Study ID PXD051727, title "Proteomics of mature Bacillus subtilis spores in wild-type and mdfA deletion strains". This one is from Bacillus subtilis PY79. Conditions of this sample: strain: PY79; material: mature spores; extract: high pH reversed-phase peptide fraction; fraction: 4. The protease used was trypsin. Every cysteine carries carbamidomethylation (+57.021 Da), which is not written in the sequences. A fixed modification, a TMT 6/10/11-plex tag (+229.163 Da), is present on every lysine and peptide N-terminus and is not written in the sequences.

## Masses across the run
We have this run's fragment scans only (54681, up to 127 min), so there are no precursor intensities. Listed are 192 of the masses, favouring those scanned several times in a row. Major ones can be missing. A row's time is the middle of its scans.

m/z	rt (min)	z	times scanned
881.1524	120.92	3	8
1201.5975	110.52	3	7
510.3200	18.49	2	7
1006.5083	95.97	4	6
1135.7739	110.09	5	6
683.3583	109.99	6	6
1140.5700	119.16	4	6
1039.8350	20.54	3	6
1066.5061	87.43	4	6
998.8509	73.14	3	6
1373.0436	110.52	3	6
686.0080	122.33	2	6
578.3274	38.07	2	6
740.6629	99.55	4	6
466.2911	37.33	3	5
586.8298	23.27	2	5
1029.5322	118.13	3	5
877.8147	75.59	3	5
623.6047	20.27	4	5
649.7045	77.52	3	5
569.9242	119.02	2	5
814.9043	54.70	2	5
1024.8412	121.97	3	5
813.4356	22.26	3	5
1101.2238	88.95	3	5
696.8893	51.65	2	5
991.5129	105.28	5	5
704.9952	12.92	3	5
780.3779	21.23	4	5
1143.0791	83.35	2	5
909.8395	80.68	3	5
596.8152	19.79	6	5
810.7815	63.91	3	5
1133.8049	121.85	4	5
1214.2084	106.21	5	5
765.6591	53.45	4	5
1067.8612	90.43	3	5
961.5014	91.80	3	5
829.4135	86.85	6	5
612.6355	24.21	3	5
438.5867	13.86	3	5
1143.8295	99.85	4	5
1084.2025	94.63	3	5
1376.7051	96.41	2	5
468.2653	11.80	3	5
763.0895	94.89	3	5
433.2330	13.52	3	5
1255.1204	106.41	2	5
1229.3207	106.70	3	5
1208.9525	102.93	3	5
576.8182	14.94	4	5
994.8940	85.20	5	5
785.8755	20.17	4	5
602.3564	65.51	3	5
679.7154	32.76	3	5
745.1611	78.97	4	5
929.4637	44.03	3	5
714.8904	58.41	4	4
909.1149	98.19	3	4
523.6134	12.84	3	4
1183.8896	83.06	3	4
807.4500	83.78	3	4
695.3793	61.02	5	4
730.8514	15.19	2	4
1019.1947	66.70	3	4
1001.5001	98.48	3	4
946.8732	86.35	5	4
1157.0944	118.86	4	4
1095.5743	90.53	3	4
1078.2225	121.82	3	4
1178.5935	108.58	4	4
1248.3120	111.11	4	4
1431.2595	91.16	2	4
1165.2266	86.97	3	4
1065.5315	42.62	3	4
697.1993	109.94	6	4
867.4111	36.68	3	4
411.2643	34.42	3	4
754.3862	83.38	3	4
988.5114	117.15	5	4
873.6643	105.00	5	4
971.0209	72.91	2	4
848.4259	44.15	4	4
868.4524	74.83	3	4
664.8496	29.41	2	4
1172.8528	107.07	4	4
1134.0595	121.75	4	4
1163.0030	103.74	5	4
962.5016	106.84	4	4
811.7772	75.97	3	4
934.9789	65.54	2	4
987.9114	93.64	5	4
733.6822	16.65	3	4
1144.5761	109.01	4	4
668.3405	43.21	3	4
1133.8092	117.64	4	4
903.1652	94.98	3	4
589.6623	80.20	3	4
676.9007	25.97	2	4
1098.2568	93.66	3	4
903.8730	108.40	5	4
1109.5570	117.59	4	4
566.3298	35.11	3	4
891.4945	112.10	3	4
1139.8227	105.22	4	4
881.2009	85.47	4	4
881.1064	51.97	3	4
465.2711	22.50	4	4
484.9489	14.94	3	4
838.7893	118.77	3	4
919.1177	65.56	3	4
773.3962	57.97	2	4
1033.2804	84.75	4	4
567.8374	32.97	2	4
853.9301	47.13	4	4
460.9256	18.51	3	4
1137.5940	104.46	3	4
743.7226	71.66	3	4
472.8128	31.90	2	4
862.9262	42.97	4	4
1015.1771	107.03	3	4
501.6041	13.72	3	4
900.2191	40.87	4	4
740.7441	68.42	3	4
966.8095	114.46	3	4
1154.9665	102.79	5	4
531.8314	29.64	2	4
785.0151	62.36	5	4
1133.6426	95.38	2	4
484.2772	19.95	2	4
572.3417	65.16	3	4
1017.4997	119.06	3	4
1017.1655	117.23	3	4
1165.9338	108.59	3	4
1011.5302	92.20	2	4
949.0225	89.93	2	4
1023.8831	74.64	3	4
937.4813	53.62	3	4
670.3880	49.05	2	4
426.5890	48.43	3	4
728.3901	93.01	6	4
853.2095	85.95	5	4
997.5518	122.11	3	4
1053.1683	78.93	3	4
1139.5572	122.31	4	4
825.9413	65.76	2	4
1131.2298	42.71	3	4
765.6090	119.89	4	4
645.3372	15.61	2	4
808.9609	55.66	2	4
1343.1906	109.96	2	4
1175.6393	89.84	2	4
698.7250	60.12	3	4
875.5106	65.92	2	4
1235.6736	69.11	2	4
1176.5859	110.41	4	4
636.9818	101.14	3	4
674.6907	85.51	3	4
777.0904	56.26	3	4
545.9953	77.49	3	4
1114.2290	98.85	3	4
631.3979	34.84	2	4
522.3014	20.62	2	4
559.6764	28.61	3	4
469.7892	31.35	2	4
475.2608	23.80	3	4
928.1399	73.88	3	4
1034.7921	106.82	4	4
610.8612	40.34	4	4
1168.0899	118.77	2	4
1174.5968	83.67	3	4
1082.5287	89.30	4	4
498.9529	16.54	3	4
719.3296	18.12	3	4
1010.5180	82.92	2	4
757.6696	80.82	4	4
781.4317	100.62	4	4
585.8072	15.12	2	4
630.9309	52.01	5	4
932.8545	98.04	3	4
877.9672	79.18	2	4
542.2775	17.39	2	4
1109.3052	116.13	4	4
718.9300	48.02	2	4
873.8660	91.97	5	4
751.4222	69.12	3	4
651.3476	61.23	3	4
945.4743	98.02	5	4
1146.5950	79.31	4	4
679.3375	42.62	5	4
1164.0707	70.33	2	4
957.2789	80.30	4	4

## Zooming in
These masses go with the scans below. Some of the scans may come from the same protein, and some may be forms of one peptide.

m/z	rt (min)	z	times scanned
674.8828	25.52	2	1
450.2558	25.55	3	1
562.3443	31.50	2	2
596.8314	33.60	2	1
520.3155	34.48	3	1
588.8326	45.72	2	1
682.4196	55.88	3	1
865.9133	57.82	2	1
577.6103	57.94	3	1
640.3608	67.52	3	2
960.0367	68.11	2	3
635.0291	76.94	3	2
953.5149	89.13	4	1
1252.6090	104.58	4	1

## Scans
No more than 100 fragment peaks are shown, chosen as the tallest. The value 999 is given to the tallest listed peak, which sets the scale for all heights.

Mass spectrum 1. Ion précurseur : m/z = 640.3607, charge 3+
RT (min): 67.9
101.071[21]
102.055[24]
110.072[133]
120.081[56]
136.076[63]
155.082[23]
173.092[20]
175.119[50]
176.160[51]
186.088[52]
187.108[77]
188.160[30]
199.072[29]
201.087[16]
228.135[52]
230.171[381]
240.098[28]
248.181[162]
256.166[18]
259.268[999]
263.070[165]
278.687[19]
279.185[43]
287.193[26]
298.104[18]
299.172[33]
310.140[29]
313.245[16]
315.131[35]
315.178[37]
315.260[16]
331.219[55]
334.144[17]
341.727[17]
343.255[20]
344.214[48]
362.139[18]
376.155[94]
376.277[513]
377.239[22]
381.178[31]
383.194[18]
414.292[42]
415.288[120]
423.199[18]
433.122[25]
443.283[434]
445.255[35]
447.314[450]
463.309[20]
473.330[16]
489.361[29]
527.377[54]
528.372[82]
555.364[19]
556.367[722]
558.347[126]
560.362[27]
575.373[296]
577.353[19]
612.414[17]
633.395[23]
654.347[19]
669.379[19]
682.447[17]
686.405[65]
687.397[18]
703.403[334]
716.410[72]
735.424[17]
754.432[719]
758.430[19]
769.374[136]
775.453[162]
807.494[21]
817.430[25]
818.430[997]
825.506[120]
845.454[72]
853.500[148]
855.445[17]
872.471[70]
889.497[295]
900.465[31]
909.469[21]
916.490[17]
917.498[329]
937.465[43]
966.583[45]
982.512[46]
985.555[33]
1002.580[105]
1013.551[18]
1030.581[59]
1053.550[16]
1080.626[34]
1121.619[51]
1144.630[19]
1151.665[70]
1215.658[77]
Identified fragments: 376.277: y1 +K; 447.314: y2 +A; 575.373: y3 +Q; 775.453: y5 +AE; 889.497: y6 +N; 445.255: y6 2+; 1002.580: y7 +I; 287.193: b1 +G; 344.214: b2 +G; 443.283: b3 +V; 556.367: b4 +I; 703.403: b5 +M[+15.9949]; 818.430: b6 +D; 917.498: b7 +V; 1030.581: b8 +I; 1144.630: b9 +N; 1215.658: b10 +A; 558.347: y3-NH3; 686.405: y4-H2O; 758.430: y5-NH3; 872.471: y6-NH3; 985.555: y7-NH3; 754.432: b6-CH4SO; 853.500: b7-CH4SO; 966.583: b8-CH4SO; 1080.626: b9-CH4SO; 1151.665: b10-CH4SO; 415.288: a3; 528.372: a4; 173.092: int(AE-CO); 186.088: int(NA); 201.087: int(AE); 228.135: int(IN); 263.070: int(M[+15.9949]D); 299.172: int(INA); 315.131: int(NAE); 362.139: int(M[+15.9949]DV); 376.155: int(IM[+15.9949]D); 101.071: immonium Q; 102.055: immonium E; 230.171: cleaved tag
Call: GGVIM[+15.9949]DVINAEQAK
Confidence: confident
Source protein: Pyridoxal 5'-phosphate synthase subunit PdxS (pdxS, P37527)
Likely interfering peptide: FYNDPAHEWILER, 3+, precursor 640.33. Ions: 175.119: y1; 654.347: b3; 716.410: y5; 769.374: b4; 845.454: y6; 937.465: b6; 982.512: y7; 1053.550: y8

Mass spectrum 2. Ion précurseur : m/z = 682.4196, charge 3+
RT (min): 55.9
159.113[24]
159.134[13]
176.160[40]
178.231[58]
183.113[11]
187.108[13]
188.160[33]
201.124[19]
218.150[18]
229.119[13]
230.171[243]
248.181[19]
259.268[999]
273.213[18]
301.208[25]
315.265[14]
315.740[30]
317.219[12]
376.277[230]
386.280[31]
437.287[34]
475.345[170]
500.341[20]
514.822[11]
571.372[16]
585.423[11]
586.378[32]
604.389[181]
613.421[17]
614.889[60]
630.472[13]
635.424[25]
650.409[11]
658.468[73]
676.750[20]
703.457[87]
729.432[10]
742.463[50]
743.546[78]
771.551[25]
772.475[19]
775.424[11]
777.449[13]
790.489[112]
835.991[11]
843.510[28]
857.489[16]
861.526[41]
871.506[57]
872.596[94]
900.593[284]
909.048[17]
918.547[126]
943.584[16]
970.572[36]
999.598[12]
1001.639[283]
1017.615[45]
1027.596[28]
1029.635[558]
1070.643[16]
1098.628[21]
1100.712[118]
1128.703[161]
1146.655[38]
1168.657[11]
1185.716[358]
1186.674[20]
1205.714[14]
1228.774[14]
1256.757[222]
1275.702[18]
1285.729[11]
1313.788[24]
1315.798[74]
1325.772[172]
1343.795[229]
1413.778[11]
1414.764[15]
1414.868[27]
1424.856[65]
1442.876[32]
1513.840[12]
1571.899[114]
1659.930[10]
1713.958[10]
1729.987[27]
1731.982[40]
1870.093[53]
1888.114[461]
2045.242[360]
Identified fragments: 376.277: y1 +K; 658.468: b2 +KA; 771.551: b3 +L; 386.280: b3 2+; 900.593: b4 +E; 571.372: b6 2+ +QL; 630.472: a2; 872.596: a4; 2045.242: precursor; 230.171: cleaved tag
Call: KALEQLNEREK
Confidence: probable
Source protein: RNA polymerase sigma-E factor (sigE, P06222)

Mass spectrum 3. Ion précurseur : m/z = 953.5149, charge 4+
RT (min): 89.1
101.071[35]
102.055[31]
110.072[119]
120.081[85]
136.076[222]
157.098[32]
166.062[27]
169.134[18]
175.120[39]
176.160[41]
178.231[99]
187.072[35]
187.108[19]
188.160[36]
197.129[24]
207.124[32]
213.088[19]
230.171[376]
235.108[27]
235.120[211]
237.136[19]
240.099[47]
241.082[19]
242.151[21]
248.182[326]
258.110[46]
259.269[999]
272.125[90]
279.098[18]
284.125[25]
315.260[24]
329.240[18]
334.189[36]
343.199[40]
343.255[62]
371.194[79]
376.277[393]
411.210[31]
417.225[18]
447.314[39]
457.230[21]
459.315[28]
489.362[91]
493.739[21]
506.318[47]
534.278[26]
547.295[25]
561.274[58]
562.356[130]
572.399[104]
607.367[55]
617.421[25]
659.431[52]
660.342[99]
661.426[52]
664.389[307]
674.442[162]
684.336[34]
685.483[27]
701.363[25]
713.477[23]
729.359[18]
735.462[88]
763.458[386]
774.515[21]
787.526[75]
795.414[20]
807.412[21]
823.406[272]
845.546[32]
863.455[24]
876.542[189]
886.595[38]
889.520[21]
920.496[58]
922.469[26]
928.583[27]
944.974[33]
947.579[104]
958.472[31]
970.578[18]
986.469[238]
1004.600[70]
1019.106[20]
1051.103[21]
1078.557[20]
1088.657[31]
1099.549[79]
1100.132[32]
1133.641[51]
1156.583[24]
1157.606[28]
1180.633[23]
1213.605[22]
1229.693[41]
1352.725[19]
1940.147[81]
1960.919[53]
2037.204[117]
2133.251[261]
Identified fragments: 376.277: y1 +K; 1051.103: y14 2+; 561.274: b3 +SDE; 660.342: b4 +V; 823.406: b5 +Y; 986.469: b6 +Y; 1099.549: b7 +I; 1156.583: b8 +G; 1213.605: b9 +G; 459.315: y2-CH4SO; 572.399: y3-CH4SO; 685.483: y4-CH4SO; 1940.147: y13-CH4SO; 2037.204: y14-CH4SO; 1019.106: y14-CH4SO 2+; 795.414: a5; 958.472: a6; 101.071: immonium Q; 102.055: immonium E; 136.076: immonium Y; 230.171: cleaved tag
Call: SDEVYYIGGSEALPPPLSKDEEQVLLM[+15.9949]K
Confidence: probable
Source protein: RNA polymerase sigma-E factor (sigE, P06222)

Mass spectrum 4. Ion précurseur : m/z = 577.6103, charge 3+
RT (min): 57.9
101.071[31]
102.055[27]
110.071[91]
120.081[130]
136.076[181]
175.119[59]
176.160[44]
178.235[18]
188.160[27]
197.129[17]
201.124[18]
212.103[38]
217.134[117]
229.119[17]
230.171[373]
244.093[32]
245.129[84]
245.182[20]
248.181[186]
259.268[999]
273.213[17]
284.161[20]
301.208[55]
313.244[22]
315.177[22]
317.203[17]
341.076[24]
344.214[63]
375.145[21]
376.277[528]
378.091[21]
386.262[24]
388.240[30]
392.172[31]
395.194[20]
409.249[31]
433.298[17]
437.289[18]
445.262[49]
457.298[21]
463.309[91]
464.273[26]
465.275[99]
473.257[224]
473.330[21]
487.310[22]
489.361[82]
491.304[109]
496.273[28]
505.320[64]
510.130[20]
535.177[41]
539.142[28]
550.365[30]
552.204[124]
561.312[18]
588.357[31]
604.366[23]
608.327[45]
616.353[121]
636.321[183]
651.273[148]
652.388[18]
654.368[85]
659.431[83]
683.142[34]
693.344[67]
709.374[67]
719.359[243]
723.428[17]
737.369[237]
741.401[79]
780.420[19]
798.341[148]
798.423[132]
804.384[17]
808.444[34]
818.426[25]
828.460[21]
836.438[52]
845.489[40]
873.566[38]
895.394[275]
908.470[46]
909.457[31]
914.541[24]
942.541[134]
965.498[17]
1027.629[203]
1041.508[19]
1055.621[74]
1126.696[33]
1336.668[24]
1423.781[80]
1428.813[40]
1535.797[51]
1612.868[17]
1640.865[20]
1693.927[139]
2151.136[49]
Identified fragments: 175.119: y1 +R; 392.172: y3 +GC; 552.204: y4 +C; 651.273: y5 +V; 798.341: y6 +F; 895.394: y7 +P; 344.214: b1 +N; 473.257: b2 +E; 636.321: b3 +Y; 737.369: b4 +T; 836.438: b5 +V; 375.145: y3-NH3; 535.177: y4-NH3; 719.359: b4-H2O; 818.426: b5-H2O; 445.262: a2; 608.327: a3; 709.374: a4; 808.444: a5; 378.091: int(CGC); 102.055: immonium E; 120.081: immonium F; 136.076: immonium Y; 230.171: cleaved tag
Call: NEYTVPFVCGCR
Confidence: confident
Source protein: Pyridoxal 5'-phosphate synthase subunit PdxS (pdxS, P37527)

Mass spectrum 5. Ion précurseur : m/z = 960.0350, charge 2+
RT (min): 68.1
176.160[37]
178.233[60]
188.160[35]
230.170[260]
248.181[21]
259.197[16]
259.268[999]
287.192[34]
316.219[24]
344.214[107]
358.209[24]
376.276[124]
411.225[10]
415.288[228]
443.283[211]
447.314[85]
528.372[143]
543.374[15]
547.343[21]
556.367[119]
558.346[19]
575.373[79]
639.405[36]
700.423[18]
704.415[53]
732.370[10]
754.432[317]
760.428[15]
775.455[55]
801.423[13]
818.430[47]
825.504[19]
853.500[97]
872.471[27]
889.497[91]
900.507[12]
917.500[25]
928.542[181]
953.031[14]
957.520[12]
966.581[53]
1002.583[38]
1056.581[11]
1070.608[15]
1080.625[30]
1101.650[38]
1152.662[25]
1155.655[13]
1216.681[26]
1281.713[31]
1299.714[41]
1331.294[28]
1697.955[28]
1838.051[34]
The same neutral mass as scan 1, in a different charge state and at about the same time. Shared peaks include scan 1's b6, b7, y1, y2, y3, y5, y6 and y7.
Identified fragments: 376.276: y1 +K; 447.314: y2 +A; 575.373: y3 +Q; 704.415: y4 +E; 775.455: y5 +A; 889.497: y6 +N; 1002.583: y7 +I; 1101.650: y8 +V; 1216.681: y9 +D; 287.192: b1 +G; 344.214: b2 +G; 443.283: b3 +V; 556.367: b4 +I; 818.430: b6 +M[+15.9949]D; 917.500: b7 +V; 558.346: y3-NH3; 872.471: y6-NH3; 1299.714: y10-CH4SO; 639.405: b5-CH4SO; 754.432: b6-CH4SO; 853.500: b7-CH4SO; 966.581: b8-CH4SO; 1080.625: b9-CH4SO; 259.197: a1; 316.219: a2; 415.288: a3; 528.372: a4; 230.170: cleaved tag
Call: GGVIM[+15.9949]DVINAEQAK
Confidence: confident
Source protein: Pyridoxal 5'-phosphate synthase subunit PdxS (pdxS, P37527)

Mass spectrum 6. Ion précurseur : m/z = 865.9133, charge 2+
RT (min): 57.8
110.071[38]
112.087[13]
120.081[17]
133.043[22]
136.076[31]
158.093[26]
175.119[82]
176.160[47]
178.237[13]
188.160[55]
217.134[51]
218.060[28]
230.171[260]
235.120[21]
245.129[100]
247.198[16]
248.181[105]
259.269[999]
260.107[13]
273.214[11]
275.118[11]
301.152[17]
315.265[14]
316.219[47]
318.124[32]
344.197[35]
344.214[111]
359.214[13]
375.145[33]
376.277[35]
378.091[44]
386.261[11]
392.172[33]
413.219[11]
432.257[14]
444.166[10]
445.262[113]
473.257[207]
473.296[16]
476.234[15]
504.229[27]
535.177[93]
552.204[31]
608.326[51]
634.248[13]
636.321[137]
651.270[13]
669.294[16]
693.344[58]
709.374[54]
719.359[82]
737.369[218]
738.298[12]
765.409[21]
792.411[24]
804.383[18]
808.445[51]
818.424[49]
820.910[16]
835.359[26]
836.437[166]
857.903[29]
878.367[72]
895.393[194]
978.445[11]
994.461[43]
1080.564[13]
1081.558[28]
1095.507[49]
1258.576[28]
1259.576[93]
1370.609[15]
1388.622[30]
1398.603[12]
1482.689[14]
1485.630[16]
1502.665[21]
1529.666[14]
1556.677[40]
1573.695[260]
Same neutral mass as scan 4, at another charge and at about the same time. The peaks in common include that scan's b3, b4, b5, y1, y3, y4, y5 and y7.
Identified fragments: 175.119: y1 +R; 392.172: y3 +GC; 552.204: y4 +C; 651.270: y5 +V; 895.393: y7 +PF; 994.461: y8 +V; 1095.507: y9 +T; 1258.576: y10 +Y; 344.214: b1 +N; 473.257: b2 +E; 636.321: b3 +Y; 737.369: b4 +T; 836.437: b5 +V; 1080.564: b7 +PF; 158.093: y1-NH3; 318.124: y2-NH3; 375.145: y3-NH3; 535.177: y4-NH3; 634.248: y5-NH3; 878.367: y7-NH3; 719.359: b4-H2O; 818.424: b5-H2O; 316.219: a1; 445.262: a2; 608.326: a3; 709.374: a4; 808.445: a5; 217.134: int(PF-CO); 218.060: int(CG); 245.129: int(PF); 260.107: int(VC); 344.197: int(VPF); 378.091: int(CGC); 504.229: int(PFVC); 112.087: immonium R-NH3; 120.081: immonium F; 133.043: immonium C(cam); 136.076: immonium Y; 230.171: cleaved tag
Call: NEYTVPFVCGCR
Confidence: confident
Source protein: Pyridoxal 5'-phosphate synthase subunit PdxS (pdxS, P37527)

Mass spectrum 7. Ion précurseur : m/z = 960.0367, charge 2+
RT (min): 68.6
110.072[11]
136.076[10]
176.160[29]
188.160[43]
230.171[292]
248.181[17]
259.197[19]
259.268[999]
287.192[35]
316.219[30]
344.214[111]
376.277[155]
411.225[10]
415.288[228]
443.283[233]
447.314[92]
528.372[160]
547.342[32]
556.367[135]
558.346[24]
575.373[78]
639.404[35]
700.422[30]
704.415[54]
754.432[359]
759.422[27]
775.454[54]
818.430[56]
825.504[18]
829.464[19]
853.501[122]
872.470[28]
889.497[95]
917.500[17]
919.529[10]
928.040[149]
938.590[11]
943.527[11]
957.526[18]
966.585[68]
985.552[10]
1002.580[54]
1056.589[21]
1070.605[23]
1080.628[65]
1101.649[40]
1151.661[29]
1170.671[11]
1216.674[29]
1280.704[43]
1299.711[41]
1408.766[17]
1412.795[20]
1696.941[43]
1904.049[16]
Same neutral mass as scan 1, in a different charge state. The peaks in common include that scan's b6, b7, y1, y2, y3, y5, y6 and y7.
Identified fragments: 376.277: y1 +K; 447.314: y2 +A; 575.373: y3 +Q; 704.415: y4 +E; 775.454: y5 +A; 889.497: y6 +N; 1002.580: y7 +I; 1101.649: y8 +V; 1216.674: y9 +D; 287.192: b1 +G; 344.214: b2 +G; 443.283: b3 +V; 556.367: b4 +I; 818.430: b6 +M[+15.9949]D; 917.500: b7 +V; 558.346: y3-NH3; 872.470: y6-NH3; 985.552: y7-NH3; 1299.711: y10-CH4SO; 1412.795: y11-CH4SO; 639.404: b5-CH4SO; 754.432: b6-CH4SO; 853.501: b7-CH4SO; 966.585: b8-CH4SO; 1080.628: b9-CH4SO; 1151.661: b10-CH4SO; 1280.704: b11-CH4SO; 1408.766: b12-CH4SO; 259.197: a1; 316.219: a2; 415.288: a3; 528.372: a4; 928.040: precursor-CH4SO 2+; 230.171: cleaved tag
Call: GGVIM[+15.9949]DVINAEQAK
Confidence: confident
Source protein: Pyridoxal 5'-phosphate synthase subunit PdxS (pdxS, P37527)

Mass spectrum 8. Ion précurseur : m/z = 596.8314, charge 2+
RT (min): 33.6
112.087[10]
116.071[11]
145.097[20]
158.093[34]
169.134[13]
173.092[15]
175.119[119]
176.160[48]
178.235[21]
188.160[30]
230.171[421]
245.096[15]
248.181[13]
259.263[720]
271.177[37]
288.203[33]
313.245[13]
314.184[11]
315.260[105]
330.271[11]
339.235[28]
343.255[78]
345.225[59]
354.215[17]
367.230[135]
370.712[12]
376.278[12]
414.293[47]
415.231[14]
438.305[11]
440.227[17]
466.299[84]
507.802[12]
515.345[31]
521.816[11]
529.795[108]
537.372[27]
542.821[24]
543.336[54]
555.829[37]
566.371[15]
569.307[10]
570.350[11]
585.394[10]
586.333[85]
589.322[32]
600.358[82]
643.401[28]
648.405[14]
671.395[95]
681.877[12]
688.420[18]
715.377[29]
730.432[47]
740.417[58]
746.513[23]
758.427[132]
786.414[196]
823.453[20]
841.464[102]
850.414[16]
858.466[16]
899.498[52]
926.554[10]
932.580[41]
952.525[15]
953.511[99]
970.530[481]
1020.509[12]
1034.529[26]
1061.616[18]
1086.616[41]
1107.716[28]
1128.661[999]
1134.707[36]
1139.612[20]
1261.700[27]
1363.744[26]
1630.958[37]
Identified fragments: 175.119: y1 +R; 288.203: y2 +L; 850.414: y8; 343.255: b1 +I; 414.293: b2 +A; 543.336: b3 +E; 600.358: b4 +G; 671.395: b5 +A; 758.427: b6 +S; 158.093: y1-NH3; 271.177: y2-NH3; 586.333: y6-CH4SO; 715.377: y7-CH4SO; 786.414: y8-CH4SO; 740.417: b6-H2O; 841.464: b7-CH4SO; 315.260: a1; 515.345: a3; 643.401: a5; 730.432: a6; 112.087: immonium R-NH3; 230.171: cleaved tag
Call: IAEGASM[+15.9949]LR
Confidence: confident
Source protein: Pyridoxal 5'-phosphate synthase subunit PdxS (pdxS, P37527)
Likely interfering peptide: HVVM[+15.9949]EKPM[+15.9949]TATAEEGETLKR, 5+, precursor 596.13. Ions: 466.299: b2; 746.513: y4; 932.580: y6; 1061.616: y7; 1261.700: y9

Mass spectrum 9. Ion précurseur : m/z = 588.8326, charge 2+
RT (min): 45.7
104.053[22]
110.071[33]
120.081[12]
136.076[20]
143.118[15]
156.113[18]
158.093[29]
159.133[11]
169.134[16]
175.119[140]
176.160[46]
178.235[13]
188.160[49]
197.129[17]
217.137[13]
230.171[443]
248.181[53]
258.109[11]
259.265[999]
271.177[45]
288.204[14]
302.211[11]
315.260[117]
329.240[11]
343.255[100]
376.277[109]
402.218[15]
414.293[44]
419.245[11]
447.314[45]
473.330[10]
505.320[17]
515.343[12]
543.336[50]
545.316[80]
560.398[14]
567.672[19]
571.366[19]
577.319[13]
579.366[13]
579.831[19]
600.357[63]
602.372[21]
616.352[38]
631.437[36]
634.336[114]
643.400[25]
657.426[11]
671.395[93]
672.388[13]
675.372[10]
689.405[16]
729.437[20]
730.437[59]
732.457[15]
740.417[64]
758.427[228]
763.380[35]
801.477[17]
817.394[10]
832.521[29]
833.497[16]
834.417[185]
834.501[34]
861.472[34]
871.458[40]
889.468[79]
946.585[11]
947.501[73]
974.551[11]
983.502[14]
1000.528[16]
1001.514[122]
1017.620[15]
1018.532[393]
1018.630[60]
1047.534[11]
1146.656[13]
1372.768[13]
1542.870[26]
Compared with scan 8, the neutral mass is about 16.00 Da lighter. Recurring here: that scan's b1, b2, b3, b4, b5, b6, y1 and y2. Moved by the same mass: scan 8's y8 to 834.417.
Identified fragments: 175.119: y1 +R; 288.204: y2 +L; 419.245: y3 +M; 577.319: y5 +AS; 634.336: y6 +G; 763.380: y7 +E; 834.417: y8 +A; 343.255: b1 +I; 414.293: b2 +A; 543.336: b3 +E; 600.357: b4 +G; 671.395: b5 +A; 758.427: b6 +S; 889.468: b7 +M; 158.093: y1-NH3; 271.177: y2-NH3; 402.218: y3-NH3; 817.394: y8-NH3; 740.417: b6-H2O; 871.458: b7-H2O; 315.260: a1; 515.343: a3; 643.400: a5; 730.437: a6; 861.472: a7; 579.831: precursor-H2O 2+; 258.109: int(AEG); 104.053: immonium M; 230.171: cleaved tag
Call: IAEGASMLR
Confidence: confident
Source protein: Pyridoxal 5'-phosphate synthase subunit PdxS (pdxS, P37527)
Likely interfering peptide: LSDAIAK, 2+, precursor 588.37. Ions: 376.277: y1; 447.314: y2; 545.316: b3; 560.398: y3; 616.352: b4; 631.437: y4; 729.437: b5; 833.497: y6

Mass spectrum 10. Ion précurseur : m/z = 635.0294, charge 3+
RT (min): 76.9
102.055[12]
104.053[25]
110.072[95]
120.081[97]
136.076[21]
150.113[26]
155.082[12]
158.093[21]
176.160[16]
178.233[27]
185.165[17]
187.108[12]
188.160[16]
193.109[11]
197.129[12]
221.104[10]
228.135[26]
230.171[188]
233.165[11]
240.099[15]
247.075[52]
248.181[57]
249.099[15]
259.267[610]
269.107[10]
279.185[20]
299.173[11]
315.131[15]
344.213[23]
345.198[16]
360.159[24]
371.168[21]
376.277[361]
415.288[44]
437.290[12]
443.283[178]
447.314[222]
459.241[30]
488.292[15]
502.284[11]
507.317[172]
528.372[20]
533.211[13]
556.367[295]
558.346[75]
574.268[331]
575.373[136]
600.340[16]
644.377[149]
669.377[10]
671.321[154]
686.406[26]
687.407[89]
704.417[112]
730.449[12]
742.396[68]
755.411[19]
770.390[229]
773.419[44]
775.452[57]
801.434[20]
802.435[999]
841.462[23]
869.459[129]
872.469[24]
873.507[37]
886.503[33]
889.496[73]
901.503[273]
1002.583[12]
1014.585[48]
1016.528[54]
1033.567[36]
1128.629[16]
Compared with scan 5, the neutral mass is about 15.99 Da lighter. Recurring here: that scan's b4, y1, y2, y3, y4, y5, y6 and y7. Moved by the same mass: scan 5's b6 to 802.435, b7 to 901.503.
Identified fragments: 376.277: y1 +K; 447.314: y2 +A; 575.373: y3 +Q; 704.417: y4 +E; 775.452: y5 +A; 889.496: y6 +N; 1002.583: y7 +I; 344.213: b2 +GG; 443.283: b3 +V; 556.367: b4 +I; 687.407: b5 +M; 802.435: b6 +D; 901.503: b7 +V; 1014.585: b8 +I; 1128.629: b9 +N; 558.346: y3-NH3; 686.406: y4-H2O; 872.469: y6-NH3; 415.288: a3; 528.372: a4; 873.507: a7; 228.135: int(IN); 247.075: int(MD); 299.173: int(INA); 315.131: int(NAE); 360.159: int(IMD); 102.055: immonium E; 104.053: immonium M; 230.171: cleaved tag
Call: GGVIMDVINAEQAK
Confidence: confident
Source protein: Pyridoxal 5'-phosphate synthase subunit PdxS (pdxS, P37527)

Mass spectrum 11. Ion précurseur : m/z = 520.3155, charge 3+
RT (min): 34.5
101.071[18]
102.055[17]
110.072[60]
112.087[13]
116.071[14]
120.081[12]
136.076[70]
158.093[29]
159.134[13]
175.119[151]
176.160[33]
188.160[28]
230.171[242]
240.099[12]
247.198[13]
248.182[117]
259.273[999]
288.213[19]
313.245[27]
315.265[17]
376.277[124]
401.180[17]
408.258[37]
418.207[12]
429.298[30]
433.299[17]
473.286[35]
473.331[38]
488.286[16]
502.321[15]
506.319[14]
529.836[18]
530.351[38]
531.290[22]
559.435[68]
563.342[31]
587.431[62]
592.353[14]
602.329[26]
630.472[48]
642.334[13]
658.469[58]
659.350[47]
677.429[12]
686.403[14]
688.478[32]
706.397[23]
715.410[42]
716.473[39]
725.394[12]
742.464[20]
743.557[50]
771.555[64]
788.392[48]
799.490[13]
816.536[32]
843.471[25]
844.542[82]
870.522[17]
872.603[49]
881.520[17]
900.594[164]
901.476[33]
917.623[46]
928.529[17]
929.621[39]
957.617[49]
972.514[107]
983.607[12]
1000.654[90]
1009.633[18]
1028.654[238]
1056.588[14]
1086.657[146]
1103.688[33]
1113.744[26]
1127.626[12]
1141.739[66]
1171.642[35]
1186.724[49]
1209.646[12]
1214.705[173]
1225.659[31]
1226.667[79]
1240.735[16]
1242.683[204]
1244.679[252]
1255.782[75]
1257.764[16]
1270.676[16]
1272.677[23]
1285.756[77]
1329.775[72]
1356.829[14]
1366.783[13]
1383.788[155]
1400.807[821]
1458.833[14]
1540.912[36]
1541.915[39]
Compared with scan 2, the neutral mass is about 486.31 Da lighter. Recurring here: scan 2's b2, b3 and b4.
Identified fragments: 175.119: y1 +R; 418.207: y3 +NE; 531.290: y4 +L; 659.350: y5 +Q; 788.392: y6 +E; 901.476: y7 +L; 972.514: y8 +A; 587.431: b1 +K; 658.469: b2 +A; 771.555: b3 +L; 900.594: b4 +E; 1028.654: b5 +Q; 1141.739: b6 +L; 1255.782: b7 +N; 158.093: y1-NH3; 401.180: y3-NH3; 506.319: b5-NH3 2+; 559.435: a1; 630.472: a2; 743.557: a3; 872.603: a4; 1000.654: a5; 1113.744: a6; 101.071: immonium Q; 102.055: immonium E; 112.087: immonium R-NH3; 230.171: cleaved tag
Call: KALEQLNER
Confidence: confident
Source protein: RNA polymerase sigma-E factor (sigE, P06222)

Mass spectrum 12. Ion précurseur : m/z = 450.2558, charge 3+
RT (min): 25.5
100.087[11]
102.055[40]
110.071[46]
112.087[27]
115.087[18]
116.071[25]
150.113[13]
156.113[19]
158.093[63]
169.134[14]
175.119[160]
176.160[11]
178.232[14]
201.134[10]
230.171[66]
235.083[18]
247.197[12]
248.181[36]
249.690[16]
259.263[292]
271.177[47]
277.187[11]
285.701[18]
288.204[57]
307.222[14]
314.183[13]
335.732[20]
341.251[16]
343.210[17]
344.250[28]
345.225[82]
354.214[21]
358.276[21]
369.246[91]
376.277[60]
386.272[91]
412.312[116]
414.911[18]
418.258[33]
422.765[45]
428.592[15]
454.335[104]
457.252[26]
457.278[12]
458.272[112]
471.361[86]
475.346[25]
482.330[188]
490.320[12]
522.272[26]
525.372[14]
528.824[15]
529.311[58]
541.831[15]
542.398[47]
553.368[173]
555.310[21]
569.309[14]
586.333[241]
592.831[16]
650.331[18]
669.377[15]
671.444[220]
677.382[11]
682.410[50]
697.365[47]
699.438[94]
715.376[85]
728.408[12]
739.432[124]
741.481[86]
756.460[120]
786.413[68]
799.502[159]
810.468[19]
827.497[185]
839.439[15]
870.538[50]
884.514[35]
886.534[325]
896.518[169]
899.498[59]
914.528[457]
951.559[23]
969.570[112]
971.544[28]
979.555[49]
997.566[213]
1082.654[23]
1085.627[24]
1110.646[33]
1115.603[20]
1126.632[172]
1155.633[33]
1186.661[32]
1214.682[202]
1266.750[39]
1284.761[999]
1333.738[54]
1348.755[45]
Against scan 8, the neutral mass is about 156.10 Da heavier. Recurring here: that scan's y1 and y2. Shifted by that mass: scan 8's b3 to 699.438 (b4 here), b4 to 756.460 (b5 here), b5 to 827.497 (b6 here), b6 to 914.528 (b7 here).
Identified fragments: 175.119: y1 +R; 288.204: y2 +L; 522.272: y4 +SM[+15.9949]; 650.331: y6 +GA; 386.272: b1 +R; 285.701: b3 2+ +IA; 699.438: b4 +E; 756.460: b5 +G; 827.497: b6 +A; 914.528: b7 +S; 158.093: y1-NH3; 271.177: y2-NH3; 458.272: y4-CH4SO; 529.311: y5-CH4SO; 586.333: y6-CH4SO; 715.376: y7-CH4SO; 786.413: y8-CH4SO; 899.498: y9-CH4SO; 482.330: b2-NH3; 553.368: b3-NH3; 277.187: b3-NH3 2+; 682.410: b4-NH3; 739.432: b5-NH3; 810.468: b6-NH3; 896.518: b7-H2O; 997.566: b8-CH4SO; 1110.646: b9-CH4SO; 358.276: a1; 471.361: a2; 542.398: a3; 671.444: a4; 799.502: a6; 886.534: a7; 1348.755: precursor; 102.055: immonium E; 112.087: immonium R-NH3; 230.171: cleaved tag
Call: RIAEGASM[+15.9949]LR
Confidence: confident
Source protein: Pyridoxal 5'-phosphate synthase subunit PdxS (pdxS, P37527)

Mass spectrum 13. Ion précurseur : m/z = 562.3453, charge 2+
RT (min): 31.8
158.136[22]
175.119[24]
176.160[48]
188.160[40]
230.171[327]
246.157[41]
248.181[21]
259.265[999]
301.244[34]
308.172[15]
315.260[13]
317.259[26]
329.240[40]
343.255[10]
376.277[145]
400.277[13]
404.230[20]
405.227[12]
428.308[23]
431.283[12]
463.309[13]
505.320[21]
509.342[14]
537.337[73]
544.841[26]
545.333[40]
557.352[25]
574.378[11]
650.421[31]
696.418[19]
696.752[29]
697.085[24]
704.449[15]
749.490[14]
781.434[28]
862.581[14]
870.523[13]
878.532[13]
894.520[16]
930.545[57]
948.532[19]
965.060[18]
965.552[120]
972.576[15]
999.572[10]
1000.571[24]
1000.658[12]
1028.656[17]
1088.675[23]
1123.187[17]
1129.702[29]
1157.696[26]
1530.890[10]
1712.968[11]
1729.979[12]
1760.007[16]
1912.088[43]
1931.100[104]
Identified fragments: 175.119: y1 +R; 246.157: y2 +A; 781.434: y7; 343.255: b1 +I; 400.277: b2 +G; 537.337: b3 +H; 650.421: b4 +I; 749.490: b5 +V; 878.532: b6 +E; 315.260: a1; 509.342: a3; 230.171: cleaved tag
Call: IGHIVEAR
Confidence: probable
Source protein: Pyridoxal 5'-phosphate synthase subunit PdxS (pdxS, P37527)

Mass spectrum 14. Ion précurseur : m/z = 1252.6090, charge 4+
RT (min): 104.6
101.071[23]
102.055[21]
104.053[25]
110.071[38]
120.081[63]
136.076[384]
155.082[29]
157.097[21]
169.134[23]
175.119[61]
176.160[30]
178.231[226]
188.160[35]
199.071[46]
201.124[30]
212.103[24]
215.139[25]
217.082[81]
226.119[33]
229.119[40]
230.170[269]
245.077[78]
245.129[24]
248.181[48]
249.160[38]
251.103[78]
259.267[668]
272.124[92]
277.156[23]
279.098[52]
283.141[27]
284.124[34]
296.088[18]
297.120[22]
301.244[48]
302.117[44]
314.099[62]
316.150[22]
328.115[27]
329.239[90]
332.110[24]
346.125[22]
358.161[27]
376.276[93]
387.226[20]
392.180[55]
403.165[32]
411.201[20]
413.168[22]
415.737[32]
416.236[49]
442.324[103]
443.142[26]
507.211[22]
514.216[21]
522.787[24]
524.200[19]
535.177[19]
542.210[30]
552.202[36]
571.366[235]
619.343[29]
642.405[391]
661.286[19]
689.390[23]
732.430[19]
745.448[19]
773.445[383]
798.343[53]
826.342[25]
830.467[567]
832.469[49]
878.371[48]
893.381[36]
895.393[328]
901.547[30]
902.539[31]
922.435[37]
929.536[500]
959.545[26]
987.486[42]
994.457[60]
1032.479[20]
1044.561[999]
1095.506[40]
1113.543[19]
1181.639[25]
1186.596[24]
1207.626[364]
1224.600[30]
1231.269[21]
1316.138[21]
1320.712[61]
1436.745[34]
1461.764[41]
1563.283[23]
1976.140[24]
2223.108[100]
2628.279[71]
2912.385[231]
Identified fragments: 175.119: y1 +R; 552.202: y4 +CGC; 798.343: y6 +FV; 895.393: y7 +P; 994.457: y8 +V; 1095.506: y9 +T; 2223.108: y16; 2628.279: y19 +EEF; 329.239: b1 +V; 442.324: b2 +L; 571.366: b3 +E; 642.405: b4 +A; 773.445: b5 +M; 830.467: b6 +G; 929.536: b7 +V; 1044.561: b8 +D; 1207.626: b9 +Y; 1320.712: b10 +I; 535.177: y4-NH3; 878.371: y7-NH3; 301.244: a1; 745.448: a5; 901.547: a7; 157.097: int(GV); 199.071: int(ES-H2O); 201.124: int(TV); 215.139: int(LT); 217.082: int(ES); 229.119: int(ID); 245.077: int(DE); 245.129: int(PF); 249.160: int(YI-CO); 251.103: int(DY-CO); 272.124: int(GVD); 277.156: int(YI); 279.098: int(DY); 284.124: int(PAD); 314.099: int(DES-H2O); 316.150: int(SEV); 328.115: int(ESE-H2O); 332.110: int(DES); 346.125: int(ESE); 358.161: int(IDE); 392.180: int(DYI); 403.165: int(MGVD); 413.168: int(PADE); 507.211: int(DYID); 542.210: int(PADEE); 102.055: immonium E; 104.053: immonium M; 110.071: immonium H; 120.081: immonium F; 136.076: immonium Y; 230.170: cleaved tag
Call: VLEAMGVDYIDESEVLTPADEEFHLNKNEYTVPFVCGCR selected as M+3
Confidence: likely
Close rivals: VLEAMGVDYIDESEVLTPADEEFHLN[+0.9840]KNEYTVPFVCGCR selected as M+2 - unlikely; VLEAMGVDYIDESEVLTPADEEFHLNKN[+0.9840]EYTVPFVCGCR selected as M+2 - unlikely
The extra dalton could be deamidation or an isotope peak.
Source protein: Pyridoxal 5'-phosphate synthase subunit PdxS (pdxS, P37527)

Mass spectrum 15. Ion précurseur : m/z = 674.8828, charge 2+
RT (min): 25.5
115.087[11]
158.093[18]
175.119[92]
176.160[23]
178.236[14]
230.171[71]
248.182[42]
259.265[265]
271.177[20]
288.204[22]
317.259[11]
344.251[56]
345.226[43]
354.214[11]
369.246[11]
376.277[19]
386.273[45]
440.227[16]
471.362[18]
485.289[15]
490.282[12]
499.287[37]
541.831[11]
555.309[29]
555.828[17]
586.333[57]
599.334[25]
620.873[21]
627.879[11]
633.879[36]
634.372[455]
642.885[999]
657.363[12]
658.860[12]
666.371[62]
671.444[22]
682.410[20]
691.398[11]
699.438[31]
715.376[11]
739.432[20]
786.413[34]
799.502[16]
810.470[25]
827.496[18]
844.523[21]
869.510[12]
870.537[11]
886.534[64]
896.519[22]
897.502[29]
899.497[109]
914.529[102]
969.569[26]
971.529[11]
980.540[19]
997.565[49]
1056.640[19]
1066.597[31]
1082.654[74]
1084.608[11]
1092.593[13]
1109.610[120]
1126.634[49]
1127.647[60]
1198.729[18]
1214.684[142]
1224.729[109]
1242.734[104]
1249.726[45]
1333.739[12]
Same neutral mass as scan 12, in a different charge state and at about the same time. Recurring here: that scan's b1, b4, b6, b7, y1 and y2.
Identified fragments: 175.119: y1 +R; 288.204: y2 +L; 386.273: b1 +R; 699.438: b4 +IAE; 827.496: b6 +GA; 914.529: b7 +S; 158.093: y1-NH3; 271.177: y2-NH3; 586.333: y6-CH4SO; 715.376: y7-CH4SO; 786.413: y8-CH4SO; 899.497: y9-CH4SO; 682.410: b4-NH3; 739.432: b5-NH3; 810.470: b6-NH3; 896.519: b7-H2O; 897.502: b7-NH3; 997.565: b8-CH4SO; 471.362: a2; 671.444: a4; 799.502: a6; 886.534: a7; 642.885: precursor-CH4SO 2+; 666.371: precursor-NH3 2+; 230.171: cleaved tag
Call: RIAEGASM[+15.9949]LR
Confidence: probable
Source protein: Pyridoxal 5'-phosphate synthase subunit PdxS (pdxS, P37527)

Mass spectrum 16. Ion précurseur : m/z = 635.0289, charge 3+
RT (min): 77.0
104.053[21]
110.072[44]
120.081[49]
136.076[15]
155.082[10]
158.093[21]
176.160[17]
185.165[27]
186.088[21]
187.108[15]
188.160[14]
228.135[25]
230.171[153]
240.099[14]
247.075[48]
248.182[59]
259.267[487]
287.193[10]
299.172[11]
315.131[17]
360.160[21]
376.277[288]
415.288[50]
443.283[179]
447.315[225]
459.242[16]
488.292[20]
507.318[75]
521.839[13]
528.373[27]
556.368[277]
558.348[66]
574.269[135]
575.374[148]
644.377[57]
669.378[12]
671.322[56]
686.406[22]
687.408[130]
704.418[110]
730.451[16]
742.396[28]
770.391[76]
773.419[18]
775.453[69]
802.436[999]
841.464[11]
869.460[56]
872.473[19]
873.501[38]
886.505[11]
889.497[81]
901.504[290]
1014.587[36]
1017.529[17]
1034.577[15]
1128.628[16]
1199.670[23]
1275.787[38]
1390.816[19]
Same precursor as scan 10 and at about the same time. Shared peaks include scan 10's b8, b9, y1, y2, y3, y4, y5 and y6.
Identified fragments: 376.277: y1 +K; 447.315: y2 +A; 575.374: y3 +Q; 704.418: y4 +E; 775.453: y5 +A; 889.497: y6 +N; 287.193: b1 +G; 443.283: b3 +GV; 556.368: b4 +I; 687.408: b5 +M; 802.436: b6 +D; 901.504: b7 +V; 1014.587: b8 +I; 1128.628: b9 +N; 1199.670: b10 +A; 558.348: y3-NH3; 686.406: y4-H2O; 872.473: y6-NH3; 415.288: a3; 528.373: a4; 158.093: int(NA-CO); 186.088: int(NA); 228.135: int(IN); 247.075: int(MD); 299.172: int(INA); 315.131: int(NAE); 360.160: int(IMD); 104.053: immonium M; 230.171: cleaved tag
Call: GGVIMDVINAEQAK
Confidence: confident
Source protein: Pyridoxal 5'-phosphate synthase subunit PdxS (pdxS, P37527)

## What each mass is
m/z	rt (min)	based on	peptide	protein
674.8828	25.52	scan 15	RIAEGASM[+15.9949]LR	pdxS
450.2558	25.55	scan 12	RIAEGASM[+15.9949]LR	pdxS
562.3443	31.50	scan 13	IGHIVEAR	pdxS
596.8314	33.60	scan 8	IAEGASM[+15.9949]LR	pdxS
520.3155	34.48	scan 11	KALEQLNER	sigE
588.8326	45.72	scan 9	IAEGASMLR	pdxS
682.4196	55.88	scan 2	KALEQLNEREK	sigE
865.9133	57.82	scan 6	NEYTVPFVCGCR	pdxS
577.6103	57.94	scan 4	NEYTVPFVCGCR	pdxS
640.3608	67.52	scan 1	GGVIM[+15.9949]DVINAEQAK	pdxS
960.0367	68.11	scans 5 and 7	GGVIM[+15.9949]DVINAEQAK	pdxS
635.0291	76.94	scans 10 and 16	GGVIMDVINAEQAK	pdxS
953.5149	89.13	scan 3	SDEVYYIGGSEALPPPLSKDEEQVLLM[+15.9949]K	sigE
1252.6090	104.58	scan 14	VLEAMGVDYIDESEVLTPADEEFHLNKNEYTVPFVCGCR selected as M+3 (uncertain)	pdxS

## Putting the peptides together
- Scans 1, 4, 5, 6, 7, 8, 9, 10, 12, 13, 14, 15 and 16: 6 peptides of Pyridoxal 5'-phosphate synthase subunit PdxS (pdxS, P37527). These scans cover residues 19-32, 84-130 and 138-147 of its 294 residues.
- Scans 2, 3 and 11: 3 peptides of RNA polymerase sigma-E factor (sigE, P06222). These scans cover residues 23-50 and 179-189 of its 239 residues.